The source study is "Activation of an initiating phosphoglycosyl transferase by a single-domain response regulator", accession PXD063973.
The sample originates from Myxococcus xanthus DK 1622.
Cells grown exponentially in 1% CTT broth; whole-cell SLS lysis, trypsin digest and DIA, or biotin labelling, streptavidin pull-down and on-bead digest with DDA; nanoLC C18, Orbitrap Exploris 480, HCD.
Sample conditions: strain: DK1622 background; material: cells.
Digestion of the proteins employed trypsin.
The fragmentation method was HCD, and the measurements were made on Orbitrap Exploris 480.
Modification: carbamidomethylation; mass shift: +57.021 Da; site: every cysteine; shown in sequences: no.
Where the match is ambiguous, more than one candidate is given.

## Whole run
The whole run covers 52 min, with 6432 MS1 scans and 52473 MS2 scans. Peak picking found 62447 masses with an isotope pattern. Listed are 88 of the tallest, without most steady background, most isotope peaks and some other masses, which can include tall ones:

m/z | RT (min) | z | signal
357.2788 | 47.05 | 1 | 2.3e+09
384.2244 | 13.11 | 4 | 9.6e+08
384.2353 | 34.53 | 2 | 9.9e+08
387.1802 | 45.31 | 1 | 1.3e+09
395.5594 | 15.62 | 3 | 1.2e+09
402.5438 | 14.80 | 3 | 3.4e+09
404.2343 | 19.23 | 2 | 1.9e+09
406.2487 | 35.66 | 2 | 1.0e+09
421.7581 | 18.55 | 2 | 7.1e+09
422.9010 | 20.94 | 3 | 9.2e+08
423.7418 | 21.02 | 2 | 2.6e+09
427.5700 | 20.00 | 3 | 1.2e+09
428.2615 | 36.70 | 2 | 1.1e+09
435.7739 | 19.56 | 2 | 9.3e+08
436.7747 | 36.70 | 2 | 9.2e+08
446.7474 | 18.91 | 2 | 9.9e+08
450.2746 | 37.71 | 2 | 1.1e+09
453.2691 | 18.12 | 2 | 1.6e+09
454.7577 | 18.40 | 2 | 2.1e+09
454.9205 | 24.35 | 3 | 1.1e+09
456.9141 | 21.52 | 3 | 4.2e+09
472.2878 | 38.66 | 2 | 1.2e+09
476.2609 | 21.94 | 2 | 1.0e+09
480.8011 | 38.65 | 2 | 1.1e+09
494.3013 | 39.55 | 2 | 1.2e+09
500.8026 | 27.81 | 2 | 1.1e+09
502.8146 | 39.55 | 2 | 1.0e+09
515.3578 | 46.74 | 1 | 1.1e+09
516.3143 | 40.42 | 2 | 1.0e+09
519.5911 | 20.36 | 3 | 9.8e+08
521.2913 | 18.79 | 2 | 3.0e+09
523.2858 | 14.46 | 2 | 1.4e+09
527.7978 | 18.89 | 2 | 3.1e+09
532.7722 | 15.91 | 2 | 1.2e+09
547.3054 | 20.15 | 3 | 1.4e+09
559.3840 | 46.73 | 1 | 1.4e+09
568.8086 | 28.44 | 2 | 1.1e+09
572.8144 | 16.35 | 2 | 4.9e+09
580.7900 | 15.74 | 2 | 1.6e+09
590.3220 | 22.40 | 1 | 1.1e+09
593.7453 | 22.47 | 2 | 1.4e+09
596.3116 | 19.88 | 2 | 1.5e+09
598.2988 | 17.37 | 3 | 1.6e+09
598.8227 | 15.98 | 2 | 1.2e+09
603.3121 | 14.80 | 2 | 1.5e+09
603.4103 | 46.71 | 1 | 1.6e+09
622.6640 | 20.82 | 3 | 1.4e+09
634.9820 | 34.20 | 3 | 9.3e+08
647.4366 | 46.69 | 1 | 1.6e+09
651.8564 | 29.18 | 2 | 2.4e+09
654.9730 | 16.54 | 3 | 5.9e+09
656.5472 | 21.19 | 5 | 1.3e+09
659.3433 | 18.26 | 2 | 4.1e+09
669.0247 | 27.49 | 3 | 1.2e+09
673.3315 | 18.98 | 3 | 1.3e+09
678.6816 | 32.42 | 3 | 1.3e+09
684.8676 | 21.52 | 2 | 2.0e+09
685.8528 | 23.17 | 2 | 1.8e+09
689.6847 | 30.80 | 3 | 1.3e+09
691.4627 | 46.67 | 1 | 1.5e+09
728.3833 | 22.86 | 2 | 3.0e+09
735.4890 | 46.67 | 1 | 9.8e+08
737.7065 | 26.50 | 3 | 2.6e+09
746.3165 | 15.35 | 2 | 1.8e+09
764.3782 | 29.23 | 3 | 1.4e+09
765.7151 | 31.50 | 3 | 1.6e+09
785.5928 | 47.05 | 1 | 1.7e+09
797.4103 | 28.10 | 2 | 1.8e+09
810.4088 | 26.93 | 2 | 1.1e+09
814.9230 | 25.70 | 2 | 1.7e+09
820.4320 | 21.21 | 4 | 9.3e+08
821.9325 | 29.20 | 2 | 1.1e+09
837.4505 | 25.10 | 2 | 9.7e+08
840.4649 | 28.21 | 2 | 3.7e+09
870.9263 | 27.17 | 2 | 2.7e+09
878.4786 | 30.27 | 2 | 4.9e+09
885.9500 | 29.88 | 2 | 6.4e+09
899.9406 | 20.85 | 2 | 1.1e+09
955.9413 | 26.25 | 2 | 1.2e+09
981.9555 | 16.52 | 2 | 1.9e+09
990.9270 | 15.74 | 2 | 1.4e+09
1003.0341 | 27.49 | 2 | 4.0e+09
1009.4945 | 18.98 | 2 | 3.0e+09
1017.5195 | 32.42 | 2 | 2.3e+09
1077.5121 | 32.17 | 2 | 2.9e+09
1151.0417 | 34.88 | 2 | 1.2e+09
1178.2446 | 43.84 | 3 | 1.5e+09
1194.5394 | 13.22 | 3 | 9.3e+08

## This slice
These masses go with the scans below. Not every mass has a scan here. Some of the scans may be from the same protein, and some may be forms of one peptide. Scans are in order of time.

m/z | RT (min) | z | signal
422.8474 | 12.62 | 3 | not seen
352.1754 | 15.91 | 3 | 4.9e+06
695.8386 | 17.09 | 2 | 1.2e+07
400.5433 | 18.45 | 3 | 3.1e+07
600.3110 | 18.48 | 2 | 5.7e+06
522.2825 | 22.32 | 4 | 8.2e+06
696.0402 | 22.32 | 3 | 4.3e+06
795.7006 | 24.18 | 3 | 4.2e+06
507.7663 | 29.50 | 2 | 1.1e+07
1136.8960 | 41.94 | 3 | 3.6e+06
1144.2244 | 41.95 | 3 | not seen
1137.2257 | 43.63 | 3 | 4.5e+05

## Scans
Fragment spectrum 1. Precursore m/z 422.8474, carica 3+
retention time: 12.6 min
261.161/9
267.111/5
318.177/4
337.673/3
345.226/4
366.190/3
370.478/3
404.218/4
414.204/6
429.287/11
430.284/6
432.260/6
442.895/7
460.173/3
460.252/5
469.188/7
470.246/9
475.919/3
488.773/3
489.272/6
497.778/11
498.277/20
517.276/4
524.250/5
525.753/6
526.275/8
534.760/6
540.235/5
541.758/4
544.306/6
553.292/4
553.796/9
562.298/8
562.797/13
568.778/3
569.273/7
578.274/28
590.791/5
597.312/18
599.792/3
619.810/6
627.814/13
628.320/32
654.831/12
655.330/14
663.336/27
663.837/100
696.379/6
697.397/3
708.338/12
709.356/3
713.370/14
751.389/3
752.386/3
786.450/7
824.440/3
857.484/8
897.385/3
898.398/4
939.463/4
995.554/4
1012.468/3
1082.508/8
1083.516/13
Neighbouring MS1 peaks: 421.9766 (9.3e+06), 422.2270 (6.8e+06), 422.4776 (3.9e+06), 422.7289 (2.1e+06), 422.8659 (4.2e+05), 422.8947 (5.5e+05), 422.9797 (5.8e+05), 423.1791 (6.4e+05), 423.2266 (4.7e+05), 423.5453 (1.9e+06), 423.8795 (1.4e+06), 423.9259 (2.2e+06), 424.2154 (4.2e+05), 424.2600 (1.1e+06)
Marked peaks: -
Peptide candidates: unidentified

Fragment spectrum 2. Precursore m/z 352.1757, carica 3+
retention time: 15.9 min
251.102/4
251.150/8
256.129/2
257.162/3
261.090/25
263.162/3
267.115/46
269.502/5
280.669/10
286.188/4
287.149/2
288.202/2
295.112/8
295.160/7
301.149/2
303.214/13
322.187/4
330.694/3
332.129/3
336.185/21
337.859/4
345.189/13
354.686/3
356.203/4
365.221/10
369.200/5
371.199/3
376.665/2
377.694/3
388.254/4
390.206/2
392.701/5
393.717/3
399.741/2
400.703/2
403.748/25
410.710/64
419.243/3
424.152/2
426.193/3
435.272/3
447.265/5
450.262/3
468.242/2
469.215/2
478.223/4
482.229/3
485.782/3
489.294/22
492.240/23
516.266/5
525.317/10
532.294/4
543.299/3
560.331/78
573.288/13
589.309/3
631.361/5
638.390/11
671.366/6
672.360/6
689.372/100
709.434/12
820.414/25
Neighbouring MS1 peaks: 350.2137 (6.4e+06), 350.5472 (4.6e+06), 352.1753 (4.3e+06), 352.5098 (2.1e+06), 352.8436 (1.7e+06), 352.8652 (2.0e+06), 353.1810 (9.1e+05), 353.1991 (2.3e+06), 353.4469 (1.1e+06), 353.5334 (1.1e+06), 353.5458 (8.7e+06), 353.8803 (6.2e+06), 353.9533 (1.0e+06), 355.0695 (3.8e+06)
Marked peaks: [(303.214, "y2"), (489.294, "y3"), (560.331, "y4"), (280.669, "y4++"), (689.372, "y5"), (345.189, "y5++"), (820.414, "y6"), (410.710, "y6++"), (492.240, "y7++"), (286.188, "y2-NH3"), (543.299, "y4-NH3"), (671.366, "y5-H2O"), (336.185, "y5-H2O++"), (261.090, "int. ME"), (267.115, "int. YM-CO"), (295.112, "int. YM"), (332.129, "int. MEA"), (424.152, "int. YME")]
Peptide candidates: {"AYMEAWKR": "99%"}
From: Vitamin B12-dependent ribonucleotide reductase (MXAN_2925, Q1D887)

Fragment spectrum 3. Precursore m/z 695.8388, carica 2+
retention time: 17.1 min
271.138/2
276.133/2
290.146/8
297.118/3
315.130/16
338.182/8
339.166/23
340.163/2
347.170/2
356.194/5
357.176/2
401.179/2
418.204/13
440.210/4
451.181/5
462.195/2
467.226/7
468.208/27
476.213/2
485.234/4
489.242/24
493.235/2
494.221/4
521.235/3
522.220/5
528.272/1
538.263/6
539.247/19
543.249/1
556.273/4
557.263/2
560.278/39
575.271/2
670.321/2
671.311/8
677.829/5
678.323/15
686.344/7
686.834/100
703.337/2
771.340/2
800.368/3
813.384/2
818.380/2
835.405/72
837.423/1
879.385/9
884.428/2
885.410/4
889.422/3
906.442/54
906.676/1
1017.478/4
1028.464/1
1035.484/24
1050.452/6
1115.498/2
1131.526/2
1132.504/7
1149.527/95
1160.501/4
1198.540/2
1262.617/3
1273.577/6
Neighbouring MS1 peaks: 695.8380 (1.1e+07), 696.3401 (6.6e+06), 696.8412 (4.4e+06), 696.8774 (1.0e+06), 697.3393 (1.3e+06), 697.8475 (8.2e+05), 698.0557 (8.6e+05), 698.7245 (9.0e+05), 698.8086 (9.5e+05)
Marked peaks: [(290.146, "y2"), (418.204, "y3"), (489.242, "y4"), (560.278, "y5"), (835.405, "y7"), (906.442, "y8"), (1035.484, "y9"), (1149.527, "y10"), (575.271, "y10++"), (1262.617, "y11"), (356.194, "b3"), (485.234, "b4"), (556.273, "b5"), (703.337, "b6"), (401.179, "y3-NH3"), (543.249, "y5-NH3"), (670.321, "y6-H2O"), (671.311, "y6-NH3"), (818.380, "y7-NH3"), (889.422, "y8-NH3"), (1017.478, "y9-H2O"), (1131.526, "y10-H2O"), (1132.504, "y10-NH3"), (338.182, "b3-H2O"), (339.166, "b3-NH3"), (467.226, "b4-H2O"), (468.208, "b4-NH3"), (538.263, "b5-H2O"), (539.247, "b5-NH3"), (813.384, "b7-H2O"), (884.428, "b8-H2O"), (885.410, "b8-NH3"), (1198.540, "b11-H2O"), (686.834, "parent-H2O++"), (271.138, "int. QAA"), (276.133, "int. FQ"), (297.118, "int. NEA-H2O"), (315.130, "int. NEA"), (347.170, "int. AFQ"), (357.176, "int. INE"), (462.195, "int. NEAF"), (476.213, "int. EAFQ")]
Peptide candidates: {"QINEAFQAAQDR": "99%"}
From: Uncharacterized protein (MXAN_3740, Q1D5Z9)

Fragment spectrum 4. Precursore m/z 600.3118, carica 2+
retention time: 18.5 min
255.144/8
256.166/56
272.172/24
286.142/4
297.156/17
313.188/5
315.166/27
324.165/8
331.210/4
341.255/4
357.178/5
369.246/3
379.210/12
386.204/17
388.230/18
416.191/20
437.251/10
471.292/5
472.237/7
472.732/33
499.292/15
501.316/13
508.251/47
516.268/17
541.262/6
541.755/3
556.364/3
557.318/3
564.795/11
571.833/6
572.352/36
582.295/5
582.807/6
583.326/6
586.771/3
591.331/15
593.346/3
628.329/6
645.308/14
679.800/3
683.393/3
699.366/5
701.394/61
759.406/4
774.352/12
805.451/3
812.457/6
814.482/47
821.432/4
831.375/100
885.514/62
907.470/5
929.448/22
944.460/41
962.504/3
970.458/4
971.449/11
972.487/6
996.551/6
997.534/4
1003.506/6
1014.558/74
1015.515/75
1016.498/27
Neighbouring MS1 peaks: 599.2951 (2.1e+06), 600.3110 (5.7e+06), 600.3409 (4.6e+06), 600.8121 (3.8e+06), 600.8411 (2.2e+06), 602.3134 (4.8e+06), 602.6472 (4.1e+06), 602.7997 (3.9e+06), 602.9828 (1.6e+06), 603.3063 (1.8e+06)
Marked peaks: [(379.210, "y3"), (516.268, "y4"), (645.308, "y5"), (774.352, "y6"), (831.375, "y7"), (416.191, "y7++"), (944.460, "y8"), (472.732, "y8++"), (508.251, "y9++"), (564.795, "y10++"), (256.166, "b3"), (369.246, "b4"), (341.255, "a4")]
Peptide candidates: {"ALALGEEHGFR": "99%"}
From: Vitamin B12-dependent ribonucleotide reductase (MXAN_2925, Q1D887)
Further peaks fit a co-eluting peptide: GKEALEALGGVR, 2+, precursor 600.34. Ions: b3 315.166, y3 331.210, b4 386.204, y4 388.230, y5 501.316, y6 572.352, b6 628.329, b7 699.366, y7 701.394, b8 812.457, y8 814.482, y9 885.514, y10 1014.558

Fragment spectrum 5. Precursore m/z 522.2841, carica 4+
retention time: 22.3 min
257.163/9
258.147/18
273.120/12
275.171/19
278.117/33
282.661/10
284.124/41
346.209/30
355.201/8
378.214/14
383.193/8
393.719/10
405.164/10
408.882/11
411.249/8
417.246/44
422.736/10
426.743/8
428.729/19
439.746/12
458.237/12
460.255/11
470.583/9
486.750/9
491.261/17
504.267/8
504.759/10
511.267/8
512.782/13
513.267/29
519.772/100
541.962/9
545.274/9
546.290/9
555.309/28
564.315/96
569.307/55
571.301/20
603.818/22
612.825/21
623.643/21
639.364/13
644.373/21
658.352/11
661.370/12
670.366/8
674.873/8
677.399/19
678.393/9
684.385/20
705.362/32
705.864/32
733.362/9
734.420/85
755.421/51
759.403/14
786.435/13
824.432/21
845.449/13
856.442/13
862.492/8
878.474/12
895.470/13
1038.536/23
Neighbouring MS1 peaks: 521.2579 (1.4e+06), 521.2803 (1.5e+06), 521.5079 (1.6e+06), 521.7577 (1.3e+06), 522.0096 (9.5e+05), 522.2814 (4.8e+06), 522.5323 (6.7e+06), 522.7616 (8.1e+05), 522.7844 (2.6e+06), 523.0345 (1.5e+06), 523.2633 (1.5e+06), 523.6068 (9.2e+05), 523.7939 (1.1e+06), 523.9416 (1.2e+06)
Marked peaks: [(275.171, "y2"), (346.209, "y3"), (417.246, "y4"), (564.315, "y5"), (282.661, "y5++"), (677.399, "y6"), (734.420, "y7"), (571.301, "b5"), (684.385, "b6"), (755.421, "b7"), (378.214, "b7++"), (426.743, "b8++"), (491.261, "b9++"), (1038.536, "b10"), (519.772, "b10++"), (569.307, "b11++"), (612.825, "b12++"), (408.882, "b12+++"), (705.362, "b14++"), (470.583, "b14+++"), (257.163, "y2-H2O"), (258.147, "y2-NH3"), (845.449, "y8-NH3"), (511.267, "b10-NH3++"), (603.818, "b12-H2O++"), (273.120, "int. SQG"), (284.124, "int. PEG"), (383.193, "int. PEGV"), (705.864, "b14++ isotope")]
Peptide candidates: {"KAAYHIAPEGVSQGLFAAQK": "99%"}
From: Vitamin B12-dependent ribonucleotide reductase (MXAN_2925, Q1D887)

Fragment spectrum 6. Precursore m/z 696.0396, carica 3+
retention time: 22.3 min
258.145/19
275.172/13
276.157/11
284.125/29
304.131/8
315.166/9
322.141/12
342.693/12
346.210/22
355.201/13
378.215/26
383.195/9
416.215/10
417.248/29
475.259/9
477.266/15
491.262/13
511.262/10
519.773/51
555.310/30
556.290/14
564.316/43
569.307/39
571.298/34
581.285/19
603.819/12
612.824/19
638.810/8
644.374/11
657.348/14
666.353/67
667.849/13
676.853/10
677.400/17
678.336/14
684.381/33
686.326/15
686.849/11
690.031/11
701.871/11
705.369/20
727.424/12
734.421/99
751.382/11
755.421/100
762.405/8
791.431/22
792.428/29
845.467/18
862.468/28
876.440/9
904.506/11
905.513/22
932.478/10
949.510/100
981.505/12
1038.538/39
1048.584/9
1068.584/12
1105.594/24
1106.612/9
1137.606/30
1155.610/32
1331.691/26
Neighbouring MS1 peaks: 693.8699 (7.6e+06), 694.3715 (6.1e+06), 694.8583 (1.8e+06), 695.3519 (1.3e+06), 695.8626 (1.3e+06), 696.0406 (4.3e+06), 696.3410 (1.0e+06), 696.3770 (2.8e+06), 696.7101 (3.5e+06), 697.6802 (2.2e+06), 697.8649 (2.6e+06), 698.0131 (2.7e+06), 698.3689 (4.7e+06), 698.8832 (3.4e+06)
The same neutral mass as scan 5, in a different charge state and at about the same time. Shared peaks include that scan's b12++, b14++, y2, y3, y4, y5, y6 and y7.
Marked peaks: [(275.172, "y2"), (346.210, "y3"), (417.248, "y4"), (564.316, "y5"), (677.400, "y6"), (734.421, "y7"), (949.510, "y9"), (475.259, "y9++"), (1048.584, "y10"), (1105.594, "y11"), (1331.691, "y13"), (666.353, "y13++"), (701.871, "y14++"), (571.298, "b5"), (684.381, "b6"), (342.693, "b6++"), (755.421, "b7"), (378.215, "b7++"), (981.505, "b9"), (491.262, "b9++"), (1038.538, "b10"), (519.773, "b10++"), (1137.606, "b11"), (569.307, "b11++"), (612.824, "b12++"), (676.853, "b13++"), (705.369, "b14++"), (258.145, "y2-NH3"), (932.478, "y9-NH3"), (657.348, "y13-H2O++"), (511.262, "b10-NH3++"), (603.819, "b12-H2O++"), (667.849, "b13-H2O++"), (727.424, "a7"), (690.031, "parent-H2O+++"), (284.125, "int. PEG"), (315.166, "int. VSQ"), (383.195, "int. PEGV")]
Peptide candidates: {"KAAYHIAPEGVSQGLFAAQK": "99%"}
From: Vitamin B12-dependent ribonucleotide reductase (MXAN_2925, Q1D887)

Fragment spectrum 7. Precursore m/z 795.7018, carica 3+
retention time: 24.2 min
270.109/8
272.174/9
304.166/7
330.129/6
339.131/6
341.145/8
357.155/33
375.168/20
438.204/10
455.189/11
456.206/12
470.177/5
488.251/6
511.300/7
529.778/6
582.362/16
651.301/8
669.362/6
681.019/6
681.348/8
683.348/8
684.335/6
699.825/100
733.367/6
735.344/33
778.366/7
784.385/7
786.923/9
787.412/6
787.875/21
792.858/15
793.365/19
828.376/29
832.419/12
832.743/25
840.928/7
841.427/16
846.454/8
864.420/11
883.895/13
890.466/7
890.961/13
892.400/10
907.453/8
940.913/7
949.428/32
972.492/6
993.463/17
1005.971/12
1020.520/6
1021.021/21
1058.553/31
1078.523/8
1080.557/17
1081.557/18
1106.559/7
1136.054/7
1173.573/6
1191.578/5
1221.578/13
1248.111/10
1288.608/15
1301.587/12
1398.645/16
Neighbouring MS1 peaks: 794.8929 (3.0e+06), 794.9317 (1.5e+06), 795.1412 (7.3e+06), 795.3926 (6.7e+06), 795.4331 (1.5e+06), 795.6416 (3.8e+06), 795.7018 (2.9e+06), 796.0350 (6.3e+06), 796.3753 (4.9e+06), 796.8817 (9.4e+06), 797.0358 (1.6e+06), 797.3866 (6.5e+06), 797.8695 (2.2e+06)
Marked peaks: [(907.453, "y8"), (1301.587, "y11"), (651.301, "y11++"), (1398.645, "y12"), (699.825, "y12++"), (735.344, "y13++"), (792.858, "y14++"), (828.376, "y15++"), (892.400, "y16++"), (949.428, "y17++"), (1005.971, "y18++"), (375.168, "b3"), (488.251, "b4"), (883.895, "y16-NH3++"), (940.913, "y17-NH3++"), (357.155, "b3-H2O"), (793.365, "y14++ isotope")]
Peptide candidates: {"STWLNQADAPPCHTCGAIMVR": "90%"}
From: Vitamin B12-dependent ribonucleotide reductase (MXAN_2925, Q1D887)

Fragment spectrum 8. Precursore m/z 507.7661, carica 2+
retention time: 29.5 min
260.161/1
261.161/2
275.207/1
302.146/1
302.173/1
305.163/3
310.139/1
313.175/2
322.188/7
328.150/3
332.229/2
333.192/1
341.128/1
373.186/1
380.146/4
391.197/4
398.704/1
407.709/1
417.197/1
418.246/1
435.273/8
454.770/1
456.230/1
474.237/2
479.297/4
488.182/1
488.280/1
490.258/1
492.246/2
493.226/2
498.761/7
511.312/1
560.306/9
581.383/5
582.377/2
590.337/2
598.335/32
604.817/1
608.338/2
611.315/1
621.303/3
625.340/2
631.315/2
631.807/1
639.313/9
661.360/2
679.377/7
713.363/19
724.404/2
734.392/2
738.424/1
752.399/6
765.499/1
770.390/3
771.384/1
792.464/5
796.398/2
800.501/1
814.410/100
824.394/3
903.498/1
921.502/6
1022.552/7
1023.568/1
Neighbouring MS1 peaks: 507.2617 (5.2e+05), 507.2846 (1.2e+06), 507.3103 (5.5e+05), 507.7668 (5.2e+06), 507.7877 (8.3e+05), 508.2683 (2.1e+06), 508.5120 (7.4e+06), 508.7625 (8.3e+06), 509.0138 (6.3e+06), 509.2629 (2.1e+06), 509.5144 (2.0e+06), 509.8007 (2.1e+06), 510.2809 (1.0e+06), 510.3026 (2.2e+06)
Marked peaks: [(322.188, "y2"), (435.273, "y3"), (598.335, "y4"), (713.363, "y5"), (814.410, "y6"), (407.709, "y6++"), (302.173, "b3"), (417.197, "b4"), (305.163, "y2-NH3"), (418.246, "y3-NH3"), (796.398, "y6-H2O"), (398.704, "y6-H2O++"), (498.761, "parent-H2O++"), (261.161, "int. IF"), (380.146, "int. TDY")]
Peptide candidates: {"SITDYIFR": "99%"}
From: Vitamin B12-dependent ribonucleotide reductase (MXAN_2925, Q1D887)

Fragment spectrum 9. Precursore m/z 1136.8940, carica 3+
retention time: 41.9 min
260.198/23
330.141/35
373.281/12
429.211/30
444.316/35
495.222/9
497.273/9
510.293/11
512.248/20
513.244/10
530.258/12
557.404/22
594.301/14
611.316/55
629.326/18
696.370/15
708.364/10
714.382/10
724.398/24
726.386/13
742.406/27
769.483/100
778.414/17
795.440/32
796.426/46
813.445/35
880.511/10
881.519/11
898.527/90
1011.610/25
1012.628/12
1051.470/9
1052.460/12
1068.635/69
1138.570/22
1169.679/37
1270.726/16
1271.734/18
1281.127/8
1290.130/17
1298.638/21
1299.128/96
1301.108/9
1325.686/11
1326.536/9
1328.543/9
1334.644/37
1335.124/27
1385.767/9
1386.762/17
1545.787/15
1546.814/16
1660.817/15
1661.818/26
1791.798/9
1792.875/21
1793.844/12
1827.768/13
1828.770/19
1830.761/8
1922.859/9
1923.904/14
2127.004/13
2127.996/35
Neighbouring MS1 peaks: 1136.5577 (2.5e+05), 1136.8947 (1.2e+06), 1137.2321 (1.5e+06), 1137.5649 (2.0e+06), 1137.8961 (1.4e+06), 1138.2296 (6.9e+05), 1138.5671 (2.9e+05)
Marked peaks: [(260.198, "y2"), (373.281, "y3"), (444.316, "y4"), (557.404, "y5"), (769.483, "y7"), (898.527, "y8"), (1011.610, "y9"), (1068.635, "y10"), (1169.679, "y11"), (1270.726, "y12"), (1385.767, "y13"), (1545.787, "y14"), (1660.817, "y15"), (2127.004, "y19"), (1298.638, "y24++"), (330.141, "b3"), (429.211, "b4"), (530.258, "b5"), (629.326, "b6"), (742.406, "b7"), (813.445, "b8"), (880.511, "y8-H2O"), (512.248, "b5-H2O"), (611.316, "b6-H2O"), (724.398, "b7-H2O"), (795.440, "b8-H2O"), (796.426, "b8-NH3"), (510.293, "int. PDIAL"), (881.519, "y8-H2O isotope"), (1271.734, "y12 isotope"), (1661.818, "y15 isotope")]
Peptide candidates: {"NSQVTVLAPTGTIGFMMDCDTTGIEPDIALIK": "99%"}
From: Vitamin B12-dependent ribonucleotide reductase (MXAN_2925, Q1D887)

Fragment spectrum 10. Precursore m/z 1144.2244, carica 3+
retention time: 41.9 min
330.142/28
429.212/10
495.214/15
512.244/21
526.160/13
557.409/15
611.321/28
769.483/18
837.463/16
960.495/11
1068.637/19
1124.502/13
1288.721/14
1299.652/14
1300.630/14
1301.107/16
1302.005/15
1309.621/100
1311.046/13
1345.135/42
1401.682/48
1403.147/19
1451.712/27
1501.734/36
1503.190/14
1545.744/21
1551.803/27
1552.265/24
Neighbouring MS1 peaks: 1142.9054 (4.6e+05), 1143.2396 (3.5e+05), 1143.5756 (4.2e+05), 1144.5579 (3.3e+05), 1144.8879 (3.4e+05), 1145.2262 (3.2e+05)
Marked peaks: [(557.409, "y5"), (769.483, "y7"), (1068.637, "y10"), (1309.621, "y24++"), (1345.135, "y25++"), (1401.682, "y26++"), (1501.734, "y28++"), (330.142, "b3"), (429.212, "b4"), (1301.107, "y24-NH3++"), (512.244, "b5-H2O"), (611.321, "b6-H2O")]
Peptide candidates: {"NSQVTVLAPTGTIGFMMDCDTTGIEPDIALIK + a sodium ion in place of a proton (+21.982 Da) (site open)": "40%"}
From: Vitamin B12-dependent ribonucleotide reductase (MXAN_2925, Q1D887), if the peptide is right

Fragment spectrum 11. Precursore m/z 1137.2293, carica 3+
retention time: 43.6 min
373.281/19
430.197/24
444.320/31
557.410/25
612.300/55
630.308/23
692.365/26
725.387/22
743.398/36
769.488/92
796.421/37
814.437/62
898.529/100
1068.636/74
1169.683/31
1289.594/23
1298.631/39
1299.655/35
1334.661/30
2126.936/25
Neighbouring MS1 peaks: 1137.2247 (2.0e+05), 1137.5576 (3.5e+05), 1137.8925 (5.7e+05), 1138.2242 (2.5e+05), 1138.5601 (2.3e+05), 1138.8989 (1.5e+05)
Against scan 9, the neutral mass is about 1.01 Da heavier. Shared peaks include that scan's y3, y4, y5, y7, y8, y10, y11 and y24++. Moved by the same mass: scan 9's b7 to 743.398, b8 to 814.437.
Marked peaks: [(373.281, "y3"), (444.320, "y4"), (557.410, "y5"), (769.488, "y7"), (898.529, "y8"), (1068.636, "y10"), (1169.683, "y11"), (1298.631, "y24++"), (430.197, "b4"), (630.308, "b6"), (743.398, "b7"), (814.437, "b8"), (612.300, "b6-H2O"), (725.387, "b7-H2O"), (796.421, "b8-H2O")]
Peptide candidates: {"N(deam)SQVTVLAPTGTIGFMMDCDTTGIEPDIALIK": "85%"}
From: Vitamin B12-dependent ribonucleotide reductase (MXAN_2925, Q1D887)

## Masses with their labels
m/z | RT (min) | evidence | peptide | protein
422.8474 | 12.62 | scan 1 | not assigned | -
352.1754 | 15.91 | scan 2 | AYMEAWKR | Vitamin B12-dependent ribonucleotide reductase (Q1D887)
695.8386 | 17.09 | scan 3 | QINEAFQAAQDR | Uncharacterized protein (Q1D5Z9)
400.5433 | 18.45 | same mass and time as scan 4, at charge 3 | ALALGEEHGFR | Vitamin B12-dependent ribonucleotide reductase (Q1D887)
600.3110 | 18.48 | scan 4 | ALALGEEHGFR | Vitamin B12-dependent ribonucleotide reductase (Q1D887)
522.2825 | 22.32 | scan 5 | KAAYHIAPEGVSQGLFAAQK | Vitamin B12-dependent ribonucleotide reductase (Q1D887)
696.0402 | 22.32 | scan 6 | KAAYHIAPEGVSQGLFAAQK | Vitamin B12-dependent ribonucleotide reductase (Q1D887)
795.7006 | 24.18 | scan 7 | STWLNQADAPPCHTCGAIMVR | Vitamin B12-dependent ribonucleotide reductase (Q1D887)
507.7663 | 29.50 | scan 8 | SITDYIFR | Vitamin B12-dependent ribonucleotide reductase (Q1D887)
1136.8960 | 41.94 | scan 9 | NSQVTVLAPTGTIGFMMDCDTTGIEPDIALIK | Vitamin B12-dependent ribonucleotide reductase (Q1D887)
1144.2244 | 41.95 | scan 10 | NSQVTVLAPTGTIGFMMDCDTTGIEPDIALIK plus a sodium ion in place of a proton (+21.982 Da), site not determined (only a guess) | Vitamin B12-dependent ribonucleotide reductase (Q1D887), if the peptide is right
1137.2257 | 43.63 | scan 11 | N(deam)SQVTVLAPTGTIGFMMDCDTTGIEPDIALIK | Vitamin B12-dependent ribonucleotide reductase (Q1D887)

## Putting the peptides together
- Scans 2, 4, 5, 6, 7, 8, 9 and 11: 6 peptides of Vitamin B12-dependent ribonucleotide reductase (MXAN_2925, Q1D887). These scans cover residues 510-529, 535-577, 686-693, 840-847 and 893-913 of its 930 residues. Scan 10 may belong here too.